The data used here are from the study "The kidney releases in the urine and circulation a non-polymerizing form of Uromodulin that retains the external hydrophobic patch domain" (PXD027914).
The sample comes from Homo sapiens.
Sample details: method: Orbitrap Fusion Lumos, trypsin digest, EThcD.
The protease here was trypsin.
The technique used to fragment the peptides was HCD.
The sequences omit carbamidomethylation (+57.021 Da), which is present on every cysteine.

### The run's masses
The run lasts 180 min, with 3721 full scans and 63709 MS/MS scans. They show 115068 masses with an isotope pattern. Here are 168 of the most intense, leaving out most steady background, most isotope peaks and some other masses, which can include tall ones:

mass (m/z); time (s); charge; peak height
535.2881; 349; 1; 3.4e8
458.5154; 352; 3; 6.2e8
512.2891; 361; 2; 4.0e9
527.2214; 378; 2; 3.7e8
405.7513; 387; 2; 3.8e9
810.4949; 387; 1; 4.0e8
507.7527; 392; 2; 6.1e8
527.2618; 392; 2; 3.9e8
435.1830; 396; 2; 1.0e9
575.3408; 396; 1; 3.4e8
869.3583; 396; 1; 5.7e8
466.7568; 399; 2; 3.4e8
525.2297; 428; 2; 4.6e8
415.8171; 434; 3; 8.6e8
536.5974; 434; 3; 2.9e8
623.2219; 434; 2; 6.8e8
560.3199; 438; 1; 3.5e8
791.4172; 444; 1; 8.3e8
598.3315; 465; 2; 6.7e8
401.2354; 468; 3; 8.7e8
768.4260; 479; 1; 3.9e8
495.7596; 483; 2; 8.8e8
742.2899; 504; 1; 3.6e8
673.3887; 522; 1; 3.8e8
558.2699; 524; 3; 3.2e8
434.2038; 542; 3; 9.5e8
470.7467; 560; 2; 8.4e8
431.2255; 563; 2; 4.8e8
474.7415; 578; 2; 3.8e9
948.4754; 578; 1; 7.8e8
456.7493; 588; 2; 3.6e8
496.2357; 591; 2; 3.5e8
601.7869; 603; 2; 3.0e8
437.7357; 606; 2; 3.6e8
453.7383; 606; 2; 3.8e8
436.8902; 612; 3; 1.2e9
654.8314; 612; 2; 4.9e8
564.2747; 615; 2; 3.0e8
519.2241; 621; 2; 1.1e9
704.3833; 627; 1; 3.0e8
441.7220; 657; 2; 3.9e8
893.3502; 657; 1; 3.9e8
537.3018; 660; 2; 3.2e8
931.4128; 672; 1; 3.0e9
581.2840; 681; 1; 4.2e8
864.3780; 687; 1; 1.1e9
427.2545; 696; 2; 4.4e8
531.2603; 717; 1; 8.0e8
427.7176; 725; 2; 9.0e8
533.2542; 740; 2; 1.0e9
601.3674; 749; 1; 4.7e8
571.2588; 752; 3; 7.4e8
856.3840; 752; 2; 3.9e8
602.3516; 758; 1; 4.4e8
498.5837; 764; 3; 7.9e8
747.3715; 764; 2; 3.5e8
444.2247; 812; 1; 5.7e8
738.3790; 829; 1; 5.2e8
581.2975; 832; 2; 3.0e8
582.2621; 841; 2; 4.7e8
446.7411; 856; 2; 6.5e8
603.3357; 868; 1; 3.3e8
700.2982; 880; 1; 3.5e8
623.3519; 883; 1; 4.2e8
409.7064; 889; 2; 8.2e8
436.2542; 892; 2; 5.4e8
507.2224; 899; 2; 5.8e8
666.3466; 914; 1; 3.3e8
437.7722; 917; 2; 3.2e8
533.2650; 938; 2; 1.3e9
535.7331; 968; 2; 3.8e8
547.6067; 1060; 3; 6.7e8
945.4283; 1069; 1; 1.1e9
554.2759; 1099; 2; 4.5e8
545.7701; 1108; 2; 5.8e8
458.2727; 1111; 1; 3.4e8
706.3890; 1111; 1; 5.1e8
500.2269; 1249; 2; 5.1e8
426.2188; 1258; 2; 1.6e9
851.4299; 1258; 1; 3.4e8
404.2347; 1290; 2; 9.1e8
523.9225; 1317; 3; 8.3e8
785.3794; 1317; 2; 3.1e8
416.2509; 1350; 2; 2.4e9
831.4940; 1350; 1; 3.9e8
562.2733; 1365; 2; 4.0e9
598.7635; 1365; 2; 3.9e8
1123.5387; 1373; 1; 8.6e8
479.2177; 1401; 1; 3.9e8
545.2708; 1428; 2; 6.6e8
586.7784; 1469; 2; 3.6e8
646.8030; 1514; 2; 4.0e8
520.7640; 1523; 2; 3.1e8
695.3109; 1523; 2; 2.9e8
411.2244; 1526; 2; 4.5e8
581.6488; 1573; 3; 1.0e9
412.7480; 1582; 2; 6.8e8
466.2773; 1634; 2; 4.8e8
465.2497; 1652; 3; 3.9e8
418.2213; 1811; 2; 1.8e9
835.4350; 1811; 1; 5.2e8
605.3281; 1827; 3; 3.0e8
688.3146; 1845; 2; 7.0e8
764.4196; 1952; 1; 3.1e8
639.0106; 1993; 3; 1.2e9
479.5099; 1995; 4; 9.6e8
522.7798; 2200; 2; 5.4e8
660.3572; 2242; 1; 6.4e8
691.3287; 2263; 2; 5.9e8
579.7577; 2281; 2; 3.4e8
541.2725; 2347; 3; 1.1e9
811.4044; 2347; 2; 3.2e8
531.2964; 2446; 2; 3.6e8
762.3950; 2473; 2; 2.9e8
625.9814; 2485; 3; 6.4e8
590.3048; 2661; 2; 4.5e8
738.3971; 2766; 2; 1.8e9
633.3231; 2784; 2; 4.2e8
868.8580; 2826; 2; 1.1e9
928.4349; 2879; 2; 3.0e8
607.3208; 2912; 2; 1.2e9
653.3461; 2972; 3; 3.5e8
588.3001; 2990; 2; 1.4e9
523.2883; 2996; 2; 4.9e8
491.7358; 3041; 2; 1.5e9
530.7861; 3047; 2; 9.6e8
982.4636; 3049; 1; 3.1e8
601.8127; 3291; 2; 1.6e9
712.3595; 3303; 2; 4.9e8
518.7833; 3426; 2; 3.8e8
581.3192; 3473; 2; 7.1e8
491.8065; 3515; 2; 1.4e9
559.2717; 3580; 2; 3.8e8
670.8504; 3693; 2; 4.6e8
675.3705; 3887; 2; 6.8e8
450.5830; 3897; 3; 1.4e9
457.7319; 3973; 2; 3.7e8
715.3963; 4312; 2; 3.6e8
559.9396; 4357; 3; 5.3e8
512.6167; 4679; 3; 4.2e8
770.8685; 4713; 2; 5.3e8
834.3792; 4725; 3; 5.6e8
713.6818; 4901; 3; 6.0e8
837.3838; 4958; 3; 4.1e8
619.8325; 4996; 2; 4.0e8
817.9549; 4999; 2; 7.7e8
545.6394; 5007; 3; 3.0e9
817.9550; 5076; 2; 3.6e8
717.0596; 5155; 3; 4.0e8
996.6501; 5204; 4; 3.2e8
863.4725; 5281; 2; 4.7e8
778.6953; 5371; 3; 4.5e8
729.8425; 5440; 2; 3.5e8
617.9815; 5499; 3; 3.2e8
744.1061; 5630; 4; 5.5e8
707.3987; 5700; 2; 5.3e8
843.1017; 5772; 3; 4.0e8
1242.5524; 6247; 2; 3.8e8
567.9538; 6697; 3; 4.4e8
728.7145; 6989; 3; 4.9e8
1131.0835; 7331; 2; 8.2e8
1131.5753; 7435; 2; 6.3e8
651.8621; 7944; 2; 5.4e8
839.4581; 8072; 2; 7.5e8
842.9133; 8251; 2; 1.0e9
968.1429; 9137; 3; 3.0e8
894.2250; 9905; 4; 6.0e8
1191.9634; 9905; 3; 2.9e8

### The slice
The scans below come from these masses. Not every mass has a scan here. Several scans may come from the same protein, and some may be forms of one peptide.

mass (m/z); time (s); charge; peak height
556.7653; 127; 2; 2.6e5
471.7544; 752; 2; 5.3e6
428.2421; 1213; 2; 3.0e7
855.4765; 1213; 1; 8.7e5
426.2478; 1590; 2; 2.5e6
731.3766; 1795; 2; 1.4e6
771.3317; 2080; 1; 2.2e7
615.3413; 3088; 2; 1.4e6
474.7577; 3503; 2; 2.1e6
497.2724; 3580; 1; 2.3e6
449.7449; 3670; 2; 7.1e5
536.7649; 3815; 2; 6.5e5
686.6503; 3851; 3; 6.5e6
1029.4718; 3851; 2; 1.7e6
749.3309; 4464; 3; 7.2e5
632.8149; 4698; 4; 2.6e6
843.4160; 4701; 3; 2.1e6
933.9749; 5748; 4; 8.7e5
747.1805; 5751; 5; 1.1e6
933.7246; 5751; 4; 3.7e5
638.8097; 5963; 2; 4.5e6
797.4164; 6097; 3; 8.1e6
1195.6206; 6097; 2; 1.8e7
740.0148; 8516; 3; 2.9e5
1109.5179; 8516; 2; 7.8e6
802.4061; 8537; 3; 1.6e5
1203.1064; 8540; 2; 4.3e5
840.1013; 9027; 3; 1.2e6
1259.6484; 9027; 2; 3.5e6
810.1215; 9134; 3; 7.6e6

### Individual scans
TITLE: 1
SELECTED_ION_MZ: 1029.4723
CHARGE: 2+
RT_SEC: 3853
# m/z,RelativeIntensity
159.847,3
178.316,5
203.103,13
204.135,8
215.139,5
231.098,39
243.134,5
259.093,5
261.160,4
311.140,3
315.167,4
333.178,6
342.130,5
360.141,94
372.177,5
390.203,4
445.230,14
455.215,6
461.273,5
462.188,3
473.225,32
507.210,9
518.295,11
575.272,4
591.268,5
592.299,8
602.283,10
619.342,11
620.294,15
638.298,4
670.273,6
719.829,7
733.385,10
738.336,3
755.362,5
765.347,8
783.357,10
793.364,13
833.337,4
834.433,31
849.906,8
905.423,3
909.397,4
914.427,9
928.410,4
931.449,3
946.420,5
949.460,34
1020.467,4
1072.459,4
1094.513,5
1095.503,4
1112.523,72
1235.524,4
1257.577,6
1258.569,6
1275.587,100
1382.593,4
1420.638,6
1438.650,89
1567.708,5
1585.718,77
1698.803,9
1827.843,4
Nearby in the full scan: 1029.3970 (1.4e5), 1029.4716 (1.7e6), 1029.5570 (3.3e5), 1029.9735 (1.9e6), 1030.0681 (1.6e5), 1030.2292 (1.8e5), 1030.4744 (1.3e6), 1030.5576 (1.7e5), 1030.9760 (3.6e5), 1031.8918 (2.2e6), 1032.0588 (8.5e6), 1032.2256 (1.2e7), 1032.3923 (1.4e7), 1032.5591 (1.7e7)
Proposed sequence: TEEIFYYYDTNTGKEGK (firm)
Peak labels: y11 1275.587, b3 360.141, y12 1438.650, y13 1585.718, y10 1112.523, b2 231.098, y9 949.460, b4 473.225, y8 834.433, b5 620.294, a4 445.230, a2 203.103, y13^2 793.364, y5 518.295, y6 619.342, y7 733.385, b5-18 602.283, b6 783.357, y14 1698.803, y15^2 914.427, y2 204.135, y14^2 849.906, b6-18 765.347, a5 592.299, y12^2 719.829, y3 333.178, y11-17 1258.569, y12-18 1420.638, y11-18 1257.577, b4-18 455.215, b3-18 342.130, int EI 243.134, y13-18 1567.708, int EI-28 215.139, a6 755.362, y10-18 1094.513, b7 946.420, int EEI 372.177, y4 461.273, int EE 259.093, y3-18 315.167, b7-18 928.410, int EIF 390.203, parent-18^2 1020.467, y11^2 638.298, y10-17 1095.503, y15 1827.843, int IF 261.160, y15-18^2 905.423, y9-18 931.449, int FY 311.140

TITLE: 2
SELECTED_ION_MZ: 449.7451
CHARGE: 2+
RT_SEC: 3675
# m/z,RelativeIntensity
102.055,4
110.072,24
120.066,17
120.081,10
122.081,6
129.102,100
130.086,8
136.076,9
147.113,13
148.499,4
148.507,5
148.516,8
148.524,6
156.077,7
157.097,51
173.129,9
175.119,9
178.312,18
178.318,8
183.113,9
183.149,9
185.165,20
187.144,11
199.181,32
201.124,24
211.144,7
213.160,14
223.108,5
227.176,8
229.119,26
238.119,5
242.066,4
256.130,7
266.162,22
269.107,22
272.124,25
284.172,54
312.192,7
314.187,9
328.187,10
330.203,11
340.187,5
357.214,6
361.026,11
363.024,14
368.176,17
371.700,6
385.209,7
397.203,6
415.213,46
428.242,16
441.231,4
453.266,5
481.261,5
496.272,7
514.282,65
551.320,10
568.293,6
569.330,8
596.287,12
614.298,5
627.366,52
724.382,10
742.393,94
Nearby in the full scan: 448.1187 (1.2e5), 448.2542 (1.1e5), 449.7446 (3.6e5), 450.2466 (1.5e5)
Proposed sequence: [+43.0058]-LDIVMHK (good)
Peak labels: a1 129.102, y6 742.393, y4 514.282, y2 284.172, y5 627.366, b1 157.097, y3 415.213, int DI 229.119, b2 272.124, int DI-28 201.124, H immonium 110.072, y2-18 266.162, int MH 269.107, int IV-28 185.165, int VMH 368.176, int IV 213.160, y1 147.113, int DIV 328.187, y6-18 724.382, y5^2 314.187, y1-17 130.086, b3 385.209, y4-18 496.272, y6^2 371.700, a3 357.214, y3-18 397.203, int IVMH 481.261, parent-17^2 441.231

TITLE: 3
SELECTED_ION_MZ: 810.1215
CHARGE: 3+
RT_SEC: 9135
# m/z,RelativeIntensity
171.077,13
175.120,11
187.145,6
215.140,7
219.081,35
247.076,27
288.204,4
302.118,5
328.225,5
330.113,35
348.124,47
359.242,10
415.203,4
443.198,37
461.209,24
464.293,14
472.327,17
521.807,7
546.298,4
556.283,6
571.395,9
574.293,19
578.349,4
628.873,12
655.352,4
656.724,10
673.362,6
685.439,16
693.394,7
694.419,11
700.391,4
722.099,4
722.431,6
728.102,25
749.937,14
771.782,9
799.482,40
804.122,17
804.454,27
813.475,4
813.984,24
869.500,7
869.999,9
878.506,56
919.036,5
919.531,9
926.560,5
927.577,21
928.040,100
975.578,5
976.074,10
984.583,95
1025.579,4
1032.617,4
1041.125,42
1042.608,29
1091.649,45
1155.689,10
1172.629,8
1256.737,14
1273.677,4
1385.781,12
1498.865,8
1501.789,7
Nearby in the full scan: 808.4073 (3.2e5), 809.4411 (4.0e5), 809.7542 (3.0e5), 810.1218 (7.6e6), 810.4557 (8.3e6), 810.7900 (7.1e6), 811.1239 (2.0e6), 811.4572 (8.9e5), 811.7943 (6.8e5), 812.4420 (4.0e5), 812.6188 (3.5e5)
Proposed sequence: N[+0.9840]MTLLVEKLETLDKNNVLAIR (firm)
Peak labels: y16^2 928.040, y17^2 984.583, y15^2 878.506, b3 348.124, y19^2 1091.649, y18^2 1041.125, y7 799.482, b4-18 443.198, a2 219.081, b3-18 330.113, y9 1042.608, parent-17^3 804.454, b2 247.076, y19^3 728.102, b4 461.209, y14^2 813.984, y8 927.577, b5 574.293, y4 472.327, parent-18^3 804.122, y6 685.439, y11 1256.737, y8^2 464.293, y13^2 749.937, y12 1385.781, y11^2 628.873, y1 175.120, y18^3 694.419, y17-17^2 976.074, y3 359.242, y10 1155.689, y15-17^2 869.999, y16-17^2 919.531, y20^3 771.782, y5 571.395, b10 1172.629, y13 1498.865, y15-18^2 869.500, y9^2 521.807, b13 1501.789, int TL 215.140, y12^2 693.394, int TL-28 187.145, b6 673.362, b5-18 556.283, y17-18^2 975.578, y16-18^2 919.036, int TLL 328.225, y18-17^2 1032.617, y10^2 578.349, y2 288.204, a5 546.298, b9-18 1025.579, b11 1273.677, b6-18 655.352

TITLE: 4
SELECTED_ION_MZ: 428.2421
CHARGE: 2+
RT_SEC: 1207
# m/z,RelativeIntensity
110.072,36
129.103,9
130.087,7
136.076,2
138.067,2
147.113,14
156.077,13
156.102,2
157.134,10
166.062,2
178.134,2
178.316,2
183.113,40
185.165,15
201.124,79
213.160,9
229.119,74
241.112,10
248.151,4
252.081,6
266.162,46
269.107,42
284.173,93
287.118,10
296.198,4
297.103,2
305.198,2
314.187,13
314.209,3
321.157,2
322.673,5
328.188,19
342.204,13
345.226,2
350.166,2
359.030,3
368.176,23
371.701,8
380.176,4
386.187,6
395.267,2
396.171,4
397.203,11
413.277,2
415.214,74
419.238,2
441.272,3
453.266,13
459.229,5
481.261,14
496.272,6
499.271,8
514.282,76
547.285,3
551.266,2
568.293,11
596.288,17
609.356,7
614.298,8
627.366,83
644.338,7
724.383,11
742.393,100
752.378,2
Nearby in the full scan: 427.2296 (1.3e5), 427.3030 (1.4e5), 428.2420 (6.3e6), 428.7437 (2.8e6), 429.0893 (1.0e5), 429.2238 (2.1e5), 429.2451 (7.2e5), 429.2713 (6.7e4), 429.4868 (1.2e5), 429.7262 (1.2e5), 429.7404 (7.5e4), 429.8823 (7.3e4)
Relative to scan 2, the neutral mass is about 43.01 Da lighter. The peaks in common include scan 2's y1, y2, y3, y4, y5, y5^2, y6 and y6^2. Moved by the same mass: scan 2's b2 to 229.119, b3 to 342.204.
Proposed sequence: LDIVMHK (firm)
Peak labels: y6 742.393, y2 284.173, y5 627.366, a2 201.124, y4 514.282, b2 229.119, y3 415.214, y2-18 266.162, int MH 269.107, H immonium 110.072, int VMH 368.176, int DIV 328.188, int IV-28 185.165, y1 147.113, int IVMH 481.261, y5^2 314.187, b3 342.204, y3-18 397.203, y6-18 724.383, int MH-28 241.112, int IV 213.160, y1-18 129.103, y6^2 371.701, y1-17 130.087, y4-18 496.272, int DIVM 459.229, b4 441.272, a3 314.209, parent-18^2 419.238, a4 413.277

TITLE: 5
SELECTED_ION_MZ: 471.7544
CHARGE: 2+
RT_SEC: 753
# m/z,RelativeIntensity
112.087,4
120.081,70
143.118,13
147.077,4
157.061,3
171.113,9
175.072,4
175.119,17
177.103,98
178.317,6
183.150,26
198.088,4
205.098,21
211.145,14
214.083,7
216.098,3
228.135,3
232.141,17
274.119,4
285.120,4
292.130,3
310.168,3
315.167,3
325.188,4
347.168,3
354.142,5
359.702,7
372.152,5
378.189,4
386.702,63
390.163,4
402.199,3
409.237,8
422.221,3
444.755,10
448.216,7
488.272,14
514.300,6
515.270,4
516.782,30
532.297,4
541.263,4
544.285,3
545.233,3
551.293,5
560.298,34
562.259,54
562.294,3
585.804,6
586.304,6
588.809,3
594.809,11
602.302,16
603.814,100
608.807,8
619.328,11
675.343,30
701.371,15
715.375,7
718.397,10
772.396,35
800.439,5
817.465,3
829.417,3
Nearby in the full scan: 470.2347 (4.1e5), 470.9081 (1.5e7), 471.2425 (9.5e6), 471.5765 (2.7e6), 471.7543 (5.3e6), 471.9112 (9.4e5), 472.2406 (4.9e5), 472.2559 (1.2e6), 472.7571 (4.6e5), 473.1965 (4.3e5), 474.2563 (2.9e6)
Proposed sequence: VAPLNTDGR (firm)
Peak labels: y7^2 386.702, y5 562.259, y7 772.396, y6 675.343, y1 175.119, y2 232.141, a2 143.118, b2 171.113, y4 448.216, int PLN 325.188, int PLNTD 541.263, y7-17^2 378.189, R-17 immonium 112.087, y5-17 545.233, y8^2 422.221, y4-17^2 216.098, y3 347.168

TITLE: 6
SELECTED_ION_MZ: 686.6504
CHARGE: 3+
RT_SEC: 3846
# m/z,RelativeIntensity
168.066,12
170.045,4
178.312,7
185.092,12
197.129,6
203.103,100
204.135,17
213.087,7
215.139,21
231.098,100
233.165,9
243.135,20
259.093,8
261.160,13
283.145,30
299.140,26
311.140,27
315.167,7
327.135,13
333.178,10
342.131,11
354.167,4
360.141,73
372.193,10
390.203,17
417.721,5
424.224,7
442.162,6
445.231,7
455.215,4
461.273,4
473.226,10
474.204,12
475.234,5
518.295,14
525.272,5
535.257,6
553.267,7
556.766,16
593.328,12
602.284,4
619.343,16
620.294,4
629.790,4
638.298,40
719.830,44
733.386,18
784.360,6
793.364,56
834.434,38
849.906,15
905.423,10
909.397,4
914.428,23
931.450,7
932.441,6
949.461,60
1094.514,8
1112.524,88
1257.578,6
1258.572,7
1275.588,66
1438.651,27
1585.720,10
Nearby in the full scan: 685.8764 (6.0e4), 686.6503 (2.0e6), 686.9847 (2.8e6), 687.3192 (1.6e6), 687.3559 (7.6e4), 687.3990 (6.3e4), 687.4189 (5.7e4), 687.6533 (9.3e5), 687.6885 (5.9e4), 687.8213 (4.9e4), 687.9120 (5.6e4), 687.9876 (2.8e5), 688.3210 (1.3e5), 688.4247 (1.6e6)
Same neutral mass as scan 1, in a different charge state and at about the same time. Recurring here: that scan's y11, y11^2, y12, y12^2, y13, y13^2, y14^2 and y15^2.
Proposed sequence: TEEIFYYYDTNTGKEGK (firm)
Peak labels: b2 231.098, a2 203.103, y10 1112.524, b3 360.141, y11 1275.588, y9 949.461, y13^2 793.364, y12^2 719.830, y11^2 638.298, y8 834.434, int FY-28 283.145, int FY 311.140, y12 1438.651, int YY-28 299.140, y15^2 914.428, int EI-28 215.139, int EI 243.135, y7 733.386, y2 204.135, int EIF 390.203, y10^2 556.766, y6 619.343, y14^2 849.906, y5 518.295, int YY 327.135, int IF 261.160, int FYY 474.204, b3-18 342.131, y3 333.178, y15-18^2 905.423, y13 1585.720, b4 473.226, int EIF-18 372.193, int IF-28 233.165, int EE 259.093, y10-18 1094.514, int IFY 424.224, y11-17 1258.572, int EIFY 553.267, b2-18 213.087, y9-18 931.450, a4 445.231, y3-18 315.167, y9-17 932.441, y11-18 1257.578, int YYD 442.162, y13-18^2 784.360, y8^2 417.721, y9^2 475.234, y4 461.273, b5-18 602.284, b4-18 455.215, b5 620.294, y11-17^2 629.790

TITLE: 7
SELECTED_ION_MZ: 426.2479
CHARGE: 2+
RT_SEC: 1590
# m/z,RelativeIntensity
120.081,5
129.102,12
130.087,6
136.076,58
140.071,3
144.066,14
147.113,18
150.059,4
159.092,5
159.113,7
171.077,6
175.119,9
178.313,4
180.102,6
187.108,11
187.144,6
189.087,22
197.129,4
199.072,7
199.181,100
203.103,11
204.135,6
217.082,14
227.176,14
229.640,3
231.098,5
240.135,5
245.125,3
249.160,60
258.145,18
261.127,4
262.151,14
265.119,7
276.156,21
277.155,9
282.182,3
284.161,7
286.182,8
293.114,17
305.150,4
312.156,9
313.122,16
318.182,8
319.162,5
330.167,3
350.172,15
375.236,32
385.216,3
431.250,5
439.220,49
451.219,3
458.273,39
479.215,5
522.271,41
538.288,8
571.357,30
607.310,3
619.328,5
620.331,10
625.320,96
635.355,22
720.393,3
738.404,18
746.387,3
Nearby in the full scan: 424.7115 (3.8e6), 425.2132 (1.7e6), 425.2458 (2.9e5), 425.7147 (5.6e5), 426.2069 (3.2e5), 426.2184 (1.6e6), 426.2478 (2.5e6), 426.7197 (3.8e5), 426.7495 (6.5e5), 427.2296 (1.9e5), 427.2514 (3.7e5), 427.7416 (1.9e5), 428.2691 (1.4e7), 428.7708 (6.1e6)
Proposed sequence: LISVYEK (firm)
Peak labels: a2 199.181, y5 625.320, Y immonium 136.076, y3 439.220, y2 276.156, y2-18 258.145, y6 738.404, y1 147.113, int YE 293.114, int SVY 350.172, b2 227.176, y1-18 129.102, int SV 187.108, y4 538.288, int SV-28 159.113, int YE-28 265.119, y1-17 130.087, int SVYE 479.215, y6-18 720.393, y5-18 607.310

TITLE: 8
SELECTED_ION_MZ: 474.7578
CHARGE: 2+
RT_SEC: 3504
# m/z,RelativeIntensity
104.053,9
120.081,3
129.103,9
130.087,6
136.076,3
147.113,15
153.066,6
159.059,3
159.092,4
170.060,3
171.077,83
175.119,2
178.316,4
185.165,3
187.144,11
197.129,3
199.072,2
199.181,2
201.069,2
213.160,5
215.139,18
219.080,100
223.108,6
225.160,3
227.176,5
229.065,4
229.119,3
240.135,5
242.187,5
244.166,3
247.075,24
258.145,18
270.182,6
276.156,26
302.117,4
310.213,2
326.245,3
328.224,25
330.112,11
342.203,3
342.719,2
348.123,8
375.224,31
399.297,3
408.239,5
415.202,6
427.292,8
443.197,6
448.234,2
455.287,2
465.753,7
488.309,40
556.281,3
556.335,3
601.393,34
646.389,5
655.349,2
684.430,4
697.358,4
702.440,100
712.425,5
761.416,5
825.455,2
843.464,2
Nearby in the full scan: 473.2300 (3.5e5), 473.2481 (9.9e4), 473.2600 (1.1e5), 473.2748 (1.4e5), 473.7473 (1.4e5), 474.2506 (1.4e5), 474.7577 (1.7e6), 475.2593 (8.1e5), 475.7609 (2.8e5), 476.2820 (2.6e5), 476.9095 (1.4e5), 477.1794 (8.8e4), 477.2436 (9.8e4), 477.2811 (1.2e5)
Proposed sequence: N[+0.9840]MTLLVEK (firm)
Peak labels: y6 702.440, a2 219.080, y4 488.309, y5 601.393, y3 375.224, y2 276.156, int TLL 328.224, b2 247.075, y2-18 258.145, int TL 215.139, y1 147.113, b3-18 330.112, int TL-28 187.144, y1-18 129.103, M immonium 104.053, b3 348.123, int TLLV 427.292, parent-18^2 465.753, y1-17 130.087, b4-18 443.197, int LL 227.176, int LV 213.160, y7-18^2 408.239, b2-18 229.065, y6-18 684.430, int LVE 342.203, b5-18 556.281, int VE 229.119, int TL-18 197.129, int LV-28 185.165, int LLV 326.245, b6-18 655.349, int TLL-18 310.213, int LL-28 199.181, y6-18^2 342.719, int LLVE 455.287

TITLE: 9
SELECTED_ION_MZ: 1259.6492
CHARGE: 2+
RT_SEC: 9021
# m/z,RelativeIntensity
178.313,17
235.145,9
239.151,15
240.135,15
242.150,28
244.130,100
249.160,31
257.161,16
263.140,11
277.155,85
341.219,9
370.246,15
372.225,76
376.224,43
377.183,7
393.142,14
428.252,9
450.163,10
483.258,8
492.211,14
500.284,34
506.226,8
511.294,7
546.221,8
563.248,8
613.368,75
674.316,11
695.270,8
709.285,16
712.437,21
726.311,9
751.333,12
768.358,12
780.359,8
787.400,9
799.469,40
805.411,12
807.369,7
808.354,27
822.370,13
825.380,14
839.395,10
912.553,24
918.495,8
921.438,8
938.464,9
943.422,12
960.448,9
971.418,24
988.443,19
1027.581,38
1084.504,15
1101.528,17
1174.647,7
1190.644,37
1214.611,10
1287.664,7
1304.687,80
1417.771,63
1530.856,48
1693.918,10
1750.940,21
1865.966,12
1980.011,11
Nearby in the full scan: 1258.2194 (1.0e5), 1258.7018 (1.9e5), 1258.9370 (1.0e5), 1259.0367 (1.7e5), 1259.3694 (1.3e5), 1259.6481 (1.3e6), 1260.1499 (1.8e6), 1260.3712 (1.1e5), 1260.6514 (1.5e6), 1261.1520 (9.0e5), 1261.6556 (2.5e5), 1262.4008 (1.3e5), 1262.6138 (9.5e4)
Proposed sequence: LYVYNDGYLLNYDLSVLQKPQ (firm)
Peak labels: y2 244.130, b2 277.155, y11 1304.687, y3 372.225, y5 613.368, y12 1417.771, y13 1530.856, b3 376.224, y7 799.469, y9 1027.581, y10 1190.644, y4 500.284, a2 249.160, int LQ 242.150, b7-17 808.354, y8 912.553, b8-17 971.418, y6 712.437, y15 1750.940, b8 988.443, b9 1101.528, int QK 257.161, b9-17 1084.504, int LQK 370.246, b7 825.380, int VYND 492.211, int YND 393.142, y16 1865.966, b6-17 751.333, b6 768.358, y17 1980.011, int YV 263.140, y14 1693.918, int YNDG 450.163, b10 1214.611, int YV-28 235.145, a8 960.448, int SVLQ 428.252, int LLN 341.219, y4-17 483.258, int LNYD 506.226, int VYN 377.183, b7-18 807.369, y11-17 1287.664

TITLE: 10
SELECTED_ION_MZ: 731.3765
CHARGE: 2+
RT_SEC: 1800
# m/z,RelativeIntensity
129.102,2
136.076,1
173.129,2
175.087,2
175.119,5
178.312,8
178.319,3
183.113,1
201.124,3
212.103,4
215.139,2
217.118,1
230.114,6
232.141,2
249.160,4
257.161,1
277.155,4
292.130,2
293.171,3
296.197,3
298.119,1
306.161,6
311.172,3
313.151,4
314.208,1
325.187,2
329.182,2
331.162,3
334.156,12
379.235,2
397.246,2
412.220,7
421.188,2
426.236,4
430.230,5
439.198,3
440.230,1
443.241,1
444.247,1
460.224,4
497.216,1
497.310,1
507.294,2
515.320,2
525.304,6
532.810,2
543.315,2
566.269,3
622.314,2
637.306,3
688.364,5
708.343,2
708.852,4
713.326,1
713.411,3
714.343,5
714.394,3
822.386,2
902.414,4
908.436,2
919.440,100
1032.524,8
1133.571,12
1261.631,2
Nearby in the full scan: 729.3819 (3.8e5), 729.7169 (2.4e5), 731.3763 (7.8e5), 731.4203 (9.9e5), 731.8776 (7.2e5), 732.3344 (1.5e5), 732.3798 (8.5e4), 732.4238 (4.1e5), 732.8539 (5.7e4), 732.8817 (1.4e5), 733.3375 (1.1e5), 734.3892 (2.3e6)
Proposed sequence: VTQTLPNAAYNNR (firm)
Peak labels: y8 919.440, y10 1133.571, y9 1032.524, b4-18 412.220, b5-18 525.304, int TQ 230.114, y1 175.119, b4 430.230, int PN 212.103, int TQT-18 313.151, y8^2 460.224, y8-17 902.414, int TLPN 426.236, b3-18 311.172, y5 637.306, y4 566.269, int TQT 331.162, b2 201.124, y11-18^2 622.314, b5 543.315, a5 515.320, b3 329.182, y11 1261.631, y7 822.386, y6 708.343, a2 173.129, int TL 215.139, int LPN 325.187, b2-18 183.113, int TQTL 444.247, Y immonium 136.076

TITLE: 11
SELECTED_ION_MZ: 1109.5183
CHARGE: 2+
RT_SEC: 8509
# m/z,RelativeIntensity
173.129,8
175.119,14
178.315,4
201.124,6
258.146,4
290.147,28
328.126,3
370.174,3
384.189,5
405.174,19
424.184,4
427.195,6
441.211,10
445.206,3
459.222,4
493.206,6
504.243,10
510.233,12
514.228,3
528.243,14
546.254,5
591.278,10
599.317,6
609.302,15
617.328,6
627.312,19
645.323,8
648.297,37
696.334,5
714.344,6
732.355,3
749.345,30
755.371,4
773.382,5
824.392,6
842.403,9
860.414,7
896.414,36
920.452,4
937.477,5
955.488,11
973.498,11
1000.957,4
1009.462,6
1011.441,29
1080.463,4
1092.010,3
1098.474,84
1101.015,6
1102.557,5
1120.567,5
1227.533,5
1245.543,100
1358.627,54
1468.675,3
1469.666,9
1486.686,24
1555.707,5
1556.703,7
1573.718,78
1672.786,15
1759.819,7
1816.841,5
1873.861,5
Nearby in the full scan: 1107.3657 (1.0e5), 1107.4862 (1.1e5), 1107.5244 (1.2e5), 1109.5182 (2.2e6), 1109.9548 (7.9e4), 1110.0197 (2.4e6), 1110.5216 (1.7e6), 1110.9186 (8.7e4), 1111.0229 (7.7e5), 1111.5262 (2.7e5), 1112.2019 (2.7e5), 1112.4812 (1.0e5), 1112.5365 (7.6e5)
Proposed sequence: SLGSGGSVSQLFSN[+0.9840]FTGSVDDR (firm)
Peak labels: y11 1245.543, y10 1098.474, y14 1573.718, y12 1358.627, y6 648.297, y8 896.414, y7 749.345, y9 1011.441, y2 290.147, y13 1486.686, y3 405.174, b8-18 627.312, y15 1672.786, b7-18 528.243, y1 175.119, b11 973.498, b11-18 955.488, y4 504.243, y5 591.278, b6-18 441.211, b10-18 842.403, b8 645.323, a2 173.129, y16 1759.819, b10 860.414, y14-17 1556.703, y20^2 1009.462, b9-18 714.344, parent-17^2 1101.015, a8 617.328, b2 201.124, b12-18 1102.557, y17 1816.841, b7 546.254, y11-18 1227.533, y18 1873.861, b5-18 384.189, y14-18 1555.707, b12 1120.567, b6 459.222, y10-18 1080.463, b3 258.146, y20-17^2 1000.957, b9 732.355, y13-18 1468.675

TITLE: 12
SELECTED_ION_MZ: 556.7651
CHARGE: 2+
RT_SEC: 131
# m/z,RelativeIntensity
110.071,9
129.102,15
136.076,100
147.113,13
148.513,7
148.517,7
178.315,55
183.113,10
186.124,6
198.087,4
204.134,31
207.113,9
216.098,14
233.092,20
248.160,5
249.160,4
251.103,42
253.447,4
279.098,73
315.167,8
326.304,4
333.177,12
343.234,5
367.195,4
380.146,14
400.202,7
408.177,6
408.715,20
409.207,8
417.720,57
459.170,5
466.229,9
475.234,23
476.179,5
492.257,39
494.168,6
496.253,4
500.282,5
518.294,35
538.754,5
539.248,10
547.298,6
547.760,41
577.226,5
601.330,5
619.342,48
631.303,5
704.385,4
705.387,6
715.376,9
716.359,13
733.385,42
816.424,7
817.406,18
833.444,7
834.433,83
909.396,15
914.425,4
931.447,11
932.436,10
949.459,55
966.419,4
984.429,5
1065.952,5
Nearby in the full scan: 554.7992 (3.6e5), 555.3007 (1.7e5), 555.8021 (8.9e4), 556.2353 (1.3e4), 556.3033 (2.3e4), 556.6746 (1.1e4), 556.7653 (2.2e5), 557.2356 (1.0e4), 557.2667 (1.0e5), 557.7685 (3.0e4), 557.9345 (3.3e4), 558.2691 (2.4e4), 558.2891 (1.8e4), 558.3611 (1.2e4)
Against scan 6, this peptide measures about 945.41 Da lighter. Shared peaks include that scan's y3, y5, y6, y7, y8, y8^2, y9 and y9^2.
Proposed sequence: YDTNTGKEGK (firm)
Peak labels: Y immonium 136.076, y8 834.433, b2 279.098, y8^2 417.720, y9 949.459, y6 619.342, a2 251.103, y7 733.385, parent-18^2 547.760, y5 518.294, y2 204.134, y9^2 475.234, y8-18^2 408.715, y8-17 817.406, b8 909.396, y1-18 129.102, int TN 216.098, b3 380.146, y7-17 716.359, y1 147.113, y3 333.177, y9-18 931.447, y9-17 932.436, y9-18^2 466.229, y7-18 715.376, y8-17^2 409.207, y3-18 315.167, y8-18 816.424, y2-18 186.124, y6-18 601.330, b4-18 476.179, y5-18 500.282, b5-18 577.226, b9 966.419, y7^2 367.195, int TN-18 198.087

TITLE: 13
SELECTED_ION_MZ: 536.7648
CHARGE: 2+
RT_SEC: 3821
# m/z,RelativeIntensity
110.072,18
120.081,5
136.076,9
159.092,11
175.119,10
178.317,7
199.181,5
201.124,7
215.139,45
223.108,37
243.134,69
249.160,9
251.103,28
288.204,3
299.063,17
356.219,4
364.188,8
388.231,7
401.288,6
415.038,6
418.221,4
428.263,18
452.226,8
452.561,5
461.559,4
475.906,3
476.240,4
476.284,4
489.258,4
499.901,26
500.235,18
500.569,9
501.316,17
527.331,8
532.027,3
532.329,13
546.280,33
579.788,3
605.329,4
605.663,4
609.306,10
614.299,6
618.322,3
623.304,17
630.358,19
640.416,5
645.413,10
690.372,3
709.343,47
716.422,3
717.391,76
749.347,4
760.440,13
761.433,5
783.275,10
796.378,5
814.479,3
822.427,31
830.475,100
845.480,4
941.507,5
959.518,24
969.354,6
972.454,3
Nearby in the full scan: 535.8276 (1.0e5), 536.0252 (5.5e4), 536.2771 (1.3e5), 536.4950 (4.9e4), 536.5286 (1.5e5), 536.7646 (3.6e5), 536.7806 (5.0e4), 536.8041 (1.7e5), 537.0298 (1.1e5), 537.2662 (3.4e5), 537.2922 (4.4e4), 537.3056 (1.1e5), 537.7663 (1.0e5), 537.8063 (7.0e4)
Proposed sequence: SYLYGAWGR (firm)
Peak labels: y6 709.343, a2 223.108, y5 546.280, y7 822.427, b2 251.103, W immonium 159.092, y1 175.119, Y immonium 136.076, b3 364.188, y3 418.221, y4 489.258

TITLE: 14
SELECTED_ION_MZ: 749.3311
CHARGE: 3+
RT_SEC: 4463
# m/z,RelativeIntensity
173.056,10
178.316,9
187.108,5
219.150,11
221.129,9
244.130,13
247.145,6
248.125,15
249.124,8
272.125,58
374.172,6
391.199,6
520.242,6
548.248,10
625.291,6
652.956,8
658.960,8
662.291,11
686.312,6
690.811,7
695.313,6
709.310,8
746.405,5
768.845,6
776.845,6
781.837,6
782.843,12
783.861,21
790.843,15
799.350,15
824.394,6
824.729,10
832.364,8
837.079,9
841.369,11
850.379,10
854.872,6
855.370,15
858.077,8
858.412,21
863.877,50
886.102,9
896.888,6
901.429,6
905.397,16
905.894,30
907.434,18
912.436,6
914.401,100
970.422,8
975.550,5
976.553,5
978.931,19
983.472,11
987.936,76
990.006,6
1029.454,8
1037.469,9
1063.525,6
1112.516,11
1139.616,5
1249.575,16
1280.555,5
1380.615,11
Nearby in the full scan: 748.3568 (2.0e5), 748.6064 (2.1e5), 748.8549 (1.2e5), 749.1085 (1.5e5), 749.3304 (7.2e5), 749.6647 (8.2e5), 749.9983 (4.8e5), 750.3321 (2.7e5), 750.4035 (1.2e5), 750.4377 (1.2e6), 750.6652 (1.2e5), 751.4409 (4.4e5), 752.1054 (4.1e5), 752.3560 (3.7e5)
Proposed sequence: GDVFTCSVMHEALHNHYTQ (firm)
Peak labels: y15^2 914.401, y16^2 987.936, b3 272.125, y14^2 863.877, y15-17^2 905.894, y13^2 783.861, y16-18^2 978.931, y10 1249.575, y15-18^2 905.397, y6 799.350, y2 248.125, y14-17^2 855.370, a3 244.130, y11 1380.615, y8 983.472, y9 1112.516, y5 662.291, int VF-28 219.150, b15-17^2 841.369, b2 173.056, y4 548.248, int FT-28 221.129, y17^2 1037.469, int FT 249.124, y16^3 658.960, y11^2 690.811, y7 912.436, y14-18^2 854.872, y10^2 625.291, b5 520.242, int VF 247.145, int SV 187.108

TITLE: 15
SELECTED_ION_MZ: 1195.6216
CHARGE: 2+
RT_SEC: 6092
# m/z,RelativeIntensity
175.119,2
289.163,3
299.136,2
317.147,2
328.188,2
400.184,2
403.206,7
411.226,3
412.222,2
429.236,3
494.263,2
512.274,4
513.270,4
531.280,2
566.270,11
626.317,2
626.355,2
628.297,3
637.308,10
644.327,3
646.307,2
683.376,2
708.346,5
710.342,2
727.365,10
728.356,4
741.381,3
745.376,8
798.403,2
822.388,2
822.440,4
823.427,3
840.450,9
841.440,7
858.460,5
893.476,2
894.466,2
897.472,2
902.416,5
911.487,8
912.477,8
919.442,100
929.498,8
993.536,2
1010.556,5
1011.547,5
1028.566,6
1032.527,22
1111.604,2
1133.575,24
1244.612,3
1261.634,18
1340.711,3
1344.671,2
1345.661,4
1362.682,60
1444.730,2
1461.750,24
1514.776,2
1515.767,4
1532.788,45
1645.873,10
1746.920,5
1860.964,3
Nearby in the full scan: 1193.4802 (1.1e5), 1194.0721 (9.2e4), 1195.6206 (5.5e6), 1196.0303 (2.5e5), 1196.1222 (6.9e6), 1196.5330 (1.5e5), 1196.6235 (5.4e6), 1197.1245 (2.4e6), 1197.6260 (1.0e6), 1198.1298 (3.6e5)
Relative to scan 10, the neutral mass is about 928.49 Da heavier. Recurring here: that scan's y4, y5, y6, y7, y8, y9, y10 and y11.
Proposed sequence: VN[+0.9840]LTTNTIAVTQTLPNAAYNNR (good)
Peak labels: y8 919.442, y12 1362.682, y14 1532.788, y10 1133.575, y13 1461.750, y9 1032.527, y11 1261.634, y4 566.270, y15 1645.873, y5 637.308, b7-18 727.365, b8-18 840.450, b9 929.498, b9-17 912.477, b9-18 911.487, b7 745.376, y3 403.206, b8-17 841.440, b10 1028.566, b8 858.460, y6 708.346, b10-17 1011.547, b10-18 1010.556, y8-17 902.416, y16 1746.920, b5-18 512.274, y12-17 1345.661, y14-17 1515.767, b7-17 728.356, y17 1860.964, b4 429.236, b4-18 411.226, y2 289.163, y11-17 1244.612, b13-18 1340.711, b6 644.327, y7 822.388, y12-18 1344.671, b3 328.188, b11-18 1111.604, y1 175.119, y13-17 1444.730, int TTN 317.147, b6-18 626.317, y14-18 1514.776, int TTN-18 299.136

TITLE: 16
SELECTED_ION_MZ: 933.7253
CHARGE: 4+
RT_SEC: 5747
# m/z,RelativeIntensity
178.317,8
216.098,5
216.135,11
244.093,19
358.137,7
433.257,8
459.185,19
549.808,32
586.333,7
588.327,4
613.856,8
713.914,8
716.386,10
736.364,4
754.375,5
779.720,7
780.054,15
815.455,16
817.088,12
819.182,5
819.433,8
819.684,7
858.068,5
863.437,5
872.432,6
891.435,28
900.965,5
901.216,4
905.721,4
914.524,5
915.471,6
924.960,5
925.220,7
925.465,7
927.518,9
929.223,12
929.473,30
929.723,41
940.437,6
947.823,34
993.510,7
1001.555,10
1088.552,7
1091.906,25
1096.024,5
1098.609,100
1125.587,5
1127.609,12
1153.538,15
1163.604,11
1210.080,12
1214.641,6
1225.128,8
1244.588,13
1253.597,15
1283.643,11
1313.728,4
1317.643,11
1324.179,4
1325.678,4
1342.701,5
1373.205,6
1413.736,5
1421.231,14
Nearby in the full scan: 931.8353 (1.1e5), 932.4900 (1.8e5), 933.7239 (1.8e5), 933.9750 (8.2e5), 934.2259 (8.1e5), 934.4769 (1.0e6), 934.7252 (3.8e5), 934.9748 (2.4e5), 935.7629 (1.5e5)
Proposed sequence: DQNTPVVHPPPTPGSCGHGGVVN[+0.9840]ISKPSVVQLNWR (firm)
Peak labels: y9 1098.609, parent-17^4 isotope 929.723, y27^3 947.823, y9^2 549.808, parent-17^4 929.473, b8 891.435, y31^3 1091.906, b2 244.093, b4 459.185, y6 815.455, b23^2 1153.538, b25^2 1253.597, y27^2 1421.231, b25-18^2 1244.588, parent-18^4 929.223, y23^3 817.088, b24^2 1210.080, b26^2 1317.643, y33^3 1163.604, int SK 216.135, b12 1283.643, y8 1001.555, y5 716.386, y17^2 927.518, y23^2 1225.128, int PVVH 433.257, y10^2 613.856, y12^2 713.914, b3 358.137, y28^3 993.510, y26^3 915.471, b7 754.375, y7 914.524, a2 216.098, y32^3 1125.587, b22^2 1096.024, a8 863.437, y4 588.327, y11 1313.728, y25^2 1324.179, b7-18 736.364

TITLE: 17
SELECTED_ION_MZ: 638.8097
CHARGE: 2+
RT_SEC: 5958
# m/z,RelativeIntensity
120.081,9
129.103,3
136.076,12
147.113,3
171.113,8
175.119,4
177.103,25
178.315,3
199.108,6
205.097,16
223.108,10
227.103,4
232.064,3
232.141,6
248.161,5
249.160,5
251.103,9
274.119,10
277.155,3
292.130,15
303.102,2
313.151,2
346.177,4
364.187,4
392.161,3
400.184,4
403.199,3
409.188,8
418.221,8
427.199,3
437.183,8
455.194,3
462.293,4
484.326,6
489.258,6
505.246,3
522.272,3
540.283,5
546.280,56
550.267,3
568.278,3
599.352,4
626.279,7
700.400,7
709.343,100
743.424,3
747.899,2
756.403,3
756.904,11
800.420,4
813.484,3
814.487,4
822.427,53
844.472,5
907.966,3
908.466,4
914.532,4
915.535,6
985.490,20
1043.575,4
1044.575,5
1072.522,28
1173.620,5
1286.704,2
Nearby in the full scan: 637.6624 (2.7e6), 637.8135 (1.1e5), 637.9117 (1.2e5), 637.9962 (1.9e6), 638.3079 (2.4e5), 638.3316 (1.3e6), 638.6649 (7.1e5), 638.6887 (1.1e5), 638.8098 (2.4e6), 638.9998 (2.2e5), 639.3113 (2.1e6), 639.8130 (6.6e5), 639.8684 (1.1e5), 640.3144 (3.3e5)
Against scan 13, this peptide measures about 204.09 Da heavier. Recurring here: that scan's y1, y3, y4, y5, y6 and y7. Shifted by that mass: scan 13's b2 to 455.194 (b4 here), b3 to 568.278 (b5 here).
Proposed sequence: GFSYLYGAWGR (firm)
Peak labels: y6 709.343, y5 546.280, y7 822.427, y9 1072.522, a2 177.103, y8 985.490, b2 205.097, b3 292.130, Y immonium 136.076, b3-18 274.119, int SY-28 223.108, F immonium 120.081, int SY 251.103, b4-18 437.183, y3 418.221, y4 489.258, y2 232.141, int YL-28 249.160, a5 540.283, y1 175.119, int SYL 364.187, int SYL-18 346.177, a4 427.199, int YL 277.155, b4 455.194, b5 568.278, b5-18 550.267

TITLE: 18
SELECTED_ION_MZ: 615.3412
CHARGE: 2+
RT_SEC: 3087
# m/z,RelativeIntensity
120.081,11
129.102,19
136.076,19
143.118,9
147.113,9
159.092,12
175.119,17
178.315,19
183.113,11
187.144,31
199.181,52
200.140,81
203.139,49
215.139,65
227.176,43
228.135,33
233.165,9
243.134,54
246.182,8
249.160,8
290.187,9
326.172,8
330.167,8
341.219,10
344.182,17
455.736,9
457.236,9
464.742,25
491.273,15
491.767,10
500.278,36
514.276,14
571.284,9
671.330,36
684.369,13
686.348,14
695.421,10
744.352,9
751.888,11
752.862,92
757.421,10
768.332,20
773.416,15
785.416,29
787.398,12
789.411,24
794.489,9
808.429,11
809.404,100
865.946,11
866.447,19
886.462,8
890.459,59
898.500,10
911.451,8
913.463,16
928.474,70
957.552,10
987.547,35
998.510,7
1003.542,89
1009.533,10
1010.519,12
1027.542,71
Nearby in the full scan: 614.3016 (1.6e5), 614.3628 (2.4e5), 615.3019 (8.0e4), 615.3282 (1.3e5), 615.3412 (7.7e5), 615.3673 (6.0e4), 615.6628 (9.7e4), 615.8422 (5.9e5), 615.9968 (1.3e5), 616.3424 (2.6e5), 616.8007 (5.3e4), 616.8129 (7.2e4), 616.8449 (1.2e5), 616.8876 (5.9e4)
Proposed sequence: LETLDKNNVLA (firm)
Peak labels: b9 1027.542, b8 928.474, a2 215.139, b2 243.134, y2 203.139, y9 987.547, b8^2 464.742, b3 344.182, y7 773.416, b9^2 514.276, b9-17 1010.519, b9-18 1009.533, b8-18^2 455.736, b3-18 326.172, int TLD 330.167, b8-17 911.451

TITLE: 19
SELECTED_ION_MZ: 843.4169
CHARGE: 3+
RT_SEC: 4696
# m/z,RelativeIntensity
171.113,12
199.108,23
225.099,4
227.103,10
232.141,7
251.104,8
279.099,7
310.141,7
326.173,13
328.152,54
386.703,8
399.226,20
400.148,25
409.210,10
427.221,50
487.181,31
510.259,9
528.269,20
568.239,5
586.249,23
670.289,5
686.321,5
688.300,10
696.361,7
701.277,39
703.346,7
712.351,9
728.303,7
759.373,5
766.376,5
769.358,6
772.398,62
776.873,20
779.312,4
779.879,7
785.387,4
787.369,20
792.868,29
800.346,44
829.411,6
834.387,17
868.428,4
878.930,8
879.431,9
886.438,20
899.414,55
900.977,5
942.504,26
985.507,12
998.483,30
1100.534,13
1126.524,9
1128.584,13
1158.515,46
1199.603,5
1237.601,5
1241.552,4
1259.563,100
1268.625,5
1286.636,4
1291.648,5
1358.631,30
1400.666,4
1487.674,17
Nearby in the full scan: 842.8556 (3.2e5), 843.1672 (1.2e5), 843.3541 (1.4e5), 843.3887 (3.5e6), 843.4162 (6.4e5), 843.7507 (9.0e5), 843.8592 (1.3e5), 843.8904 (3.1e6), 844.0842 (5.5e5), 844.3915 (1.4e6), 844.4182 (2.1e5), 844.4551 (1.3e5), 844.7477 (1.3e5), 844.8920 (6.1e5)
Relative to scan 5, this peptide measures about 1585.73 Da heavier. Shared peaks include scan 5's y2, y7 and y7^2.
Proposed sequence: DYSPQHPNKGLYWVAPLNTDGR (good)
Peak labels: y7 772.398, y9 942.504, y10 1128.584, b15^2 isotope 879.431, a2 251.104, y7^2 386.703, b15^2 878.930, y2 232.141, b2 279.099, b6 728.303, y16^2 900.977, y11 1291.648, b11 1237.601, b12 1400.666

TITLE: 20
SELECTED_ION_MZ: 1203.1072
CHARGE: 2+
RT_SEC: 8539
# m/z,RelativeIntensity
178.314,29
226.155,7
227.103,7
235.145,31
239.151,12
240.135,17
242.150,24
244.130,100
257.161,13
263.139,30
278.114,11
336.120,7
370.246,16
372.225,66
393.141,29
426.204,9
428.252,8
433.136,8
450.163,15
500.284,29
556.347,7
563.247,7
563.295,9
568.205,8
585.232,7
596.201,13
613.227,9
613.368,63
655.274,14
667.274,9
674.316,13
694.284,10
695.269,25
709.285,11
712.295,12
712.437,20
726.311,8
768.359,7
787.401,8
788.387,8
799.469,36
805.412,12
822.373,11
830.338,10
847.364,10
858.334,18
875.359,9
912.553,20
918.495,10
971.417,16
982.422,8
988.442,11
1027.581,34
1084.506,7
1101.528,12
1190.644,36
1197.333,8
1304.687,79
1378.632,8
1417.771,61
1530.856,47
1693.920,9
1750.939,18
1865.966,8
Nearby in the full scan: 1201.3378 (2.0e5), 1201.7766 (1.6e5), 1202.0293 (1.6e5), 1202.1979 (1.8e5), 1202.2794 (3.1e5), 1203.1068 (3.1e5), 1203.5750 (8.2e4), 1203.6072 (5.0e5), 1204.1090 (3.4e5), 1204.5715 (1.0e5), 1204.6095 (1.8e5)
Relative to scan 9, the neutral mass is about 113.08 Da lighter. Recurring here: that scan's y9, y10, y11, y12, y13, y14, y15 and y16. Shifted by that mass: scan 9's b3 to 263.139 (b2 here), b6 to 655.274 (b5 here), b7 to 712.295 (b6 here), b8 to 875.359 (b7 here), b9 to 988.442 (b8 here).
Proposed sequence: YVYNDGYLLNYDLSVLQKPQ (firm)
Peak labels: y2 244.130, y11 1304.687, y3 372.225, y5 613.368, y12 1417.771, y13 1530.856, y10 1190.644, y7 799.469, y9 1027.581, a2 235.145, b2 263.139, y4 500.284, int YND 393.141, b6-17 695.269, int LQ 242.150, y8 912.553, y6 712.437, b7-17 858.334, y15 1750.939, int LQK 370.246, b8-17 971.417, int YNDG 450.163, b5 655.274, int QK 257.161, b6 712.295, b9 1101.528, b8 988.442, int YN 278.114, a7 847.364, b6-18 694.284, b3 426.204, b7 875.359, y14 1693.920, b11 1378.632, y16 1865.966, int SVLQ 428.252, b9-17 1084.506, y2-17 227.103, int DGY 336.120, int KP 226.155

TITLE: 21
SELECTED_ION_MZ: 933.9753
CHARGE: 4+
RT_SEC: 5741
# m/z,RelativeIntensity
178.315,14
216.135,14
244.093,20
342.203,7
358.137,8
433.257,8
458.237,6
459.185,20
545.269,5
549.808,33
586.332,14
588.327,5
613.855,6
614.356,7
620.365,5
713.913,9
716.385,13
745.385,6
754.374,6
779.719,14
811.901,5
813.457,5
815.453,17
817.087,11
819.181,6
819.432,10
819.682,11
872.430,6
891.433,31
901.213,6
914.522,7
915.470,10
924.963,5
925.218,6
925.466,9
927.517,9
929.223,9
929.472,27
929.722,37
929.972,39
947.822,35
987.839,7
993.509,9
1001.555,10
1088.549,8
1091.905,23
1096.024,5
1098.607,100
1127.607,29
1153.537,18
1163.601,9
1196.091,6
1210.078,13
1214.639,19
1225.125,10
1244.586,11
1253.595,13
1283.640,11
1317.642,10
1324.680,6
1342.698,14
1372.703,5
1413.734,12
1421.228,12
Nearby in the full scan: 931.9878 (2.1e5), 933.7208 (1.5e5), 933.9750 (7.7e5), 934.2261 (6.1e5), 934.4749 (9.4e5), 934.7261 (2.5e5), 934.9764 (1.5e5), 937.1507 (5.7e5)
Proposed sequence: DQNTPVVHPPPTPGSCGHGGVVN[+0.9840]ISKPSVVQLNWR as its M+1 isotope (good)
Peak labels: y9 1098.607, parent-17^4 2nd isotope 929.972, parent-17^4 isotope 929.722, y27^3 947.822, y9^2 549.808, b8 891.433, parent-17^4 929.472, y31^3 1091.905, b4 459.185, b2 244.093, b23^2 1153.537, y6 815.453, int SK 216.135, b24^2 1210.078, y5 716.385, b25^2 1253.595, y27^2 1421.228, y23^3 817.087, b25-18^2 1244.586, b12 1283.640, b26^2 1317.642, y8 1001.555, y23^2 1225.125, y26^3 915.470, y17^2 927.517, parent-18^4 929.223, y33^3 1163.601, y28^3 993.509, y12^2 713.913, int PVVH 433.257, b3 358.137, y10^2 isotope 614.356, y7 914.522, y10^2 613.855, b7 754.374, y4 588.327, b22^2 1096.024, y26^2 1372.703

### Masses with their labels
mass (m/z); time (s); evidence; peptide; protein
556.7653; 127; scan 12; YDTNTGKEGK; OLFM4
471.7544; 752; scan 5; VAPLNTDGR; OLFM4
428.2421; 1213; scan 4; LDIVMHK; OLFM4
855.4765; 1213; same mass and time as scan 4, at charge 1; LDIVMHK; OLFM4
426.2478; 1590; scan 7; LISVYEK; OLFM4
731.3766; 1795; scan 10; VTQTLPNAAYNNR; OLFM4
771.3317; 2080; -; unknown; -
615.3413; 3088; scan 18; LETLDKNNVLA; OLFM4
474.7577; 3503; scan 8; N[+0.9840]MTLLVEK; OLFM4
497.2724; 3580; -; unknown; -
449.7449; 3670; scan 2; [+43.0058]-LDIVMHK; OLFM4
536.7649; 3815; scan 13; SYLYGAWGR; OLFM4
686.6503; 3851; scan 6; TEEIFYYYDTNTGKEGK; OLFM4
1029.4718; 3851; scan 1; TEEIFYYYDTNTGKEGK; OLFM4
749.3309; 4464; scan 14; GDVFTCSVMHEALHNHYTQ; -
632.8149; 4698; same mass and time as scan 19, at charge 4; DYSPQHPNKGLYWVAPLNTDGR; OLFM4
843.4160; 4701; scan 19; DYSPQHPNKGLYWVAPLNTDGR; OLFM4
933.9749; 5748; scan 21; DQNTPVVHPPPTPGSCGHGGVVN[+0.9840]ISKPSVVQLNWR as its M+1 isotope; OLFM4
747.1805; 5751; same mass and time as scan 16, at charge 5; DQNTPVVHPPPTPGSCGHGGVVN[+0.9840]ISKPSVVQLNWR; OLFM4
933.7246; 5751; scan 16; DQNTPVVHPPPTPGSCGHGGVVN[+0.9840]ISKPSVVQLNWR; OLFM4
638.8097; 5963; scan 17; GFSYLYGAWGR; OLFM4
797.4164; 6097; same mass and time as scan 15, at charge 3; VN[+0.9840]LTTNTIAVTQTLPNAAYNNR; OLFM4
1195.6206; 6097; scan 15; VN[+0.9840]LTTNTIAVTQTLPNAAYNNR; OLFM4
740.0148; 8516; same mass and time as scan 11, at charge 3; SLGSGGSVSQLFSN[+0.9840]FTGSVDDR; OLFM4
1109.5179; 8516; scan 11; SLGSGGSVSQLFSN[+0.9840]FTGSVDDR; OLFM4
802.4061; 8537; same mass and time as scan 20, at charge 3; YVYNDGYLLNYDLSVLQKPQ; OLFM4
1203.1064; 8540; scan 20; YVYNDGYLLNYDLSVLQKPQ; OLFM4
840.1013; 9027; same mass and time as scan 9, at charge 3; LYVYNDGYLLNYDLSVLQKPQ; OLFM4
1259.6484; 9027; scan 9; LYVYNDGYLLNYDLSVLQKPQ; OLFM4
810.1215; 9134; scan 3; N[+0.9840]MTLLVEKLETLDKNNVLAIR; OLFM4

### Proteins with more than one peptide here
- Scans 1, 2, 3, 4, 5, 6, 7, 8, 9, 10, 11, 12, 13, 15, 16, 17, 18, 19, 20 and 21: 17 peptides of Olfactomedin-4 (OLFM4, Q6UX06). These scans cover residues 59-80, 126-132, 193-213, 231-298, 351-372, 450-473 and 490-510 of its 510 residues.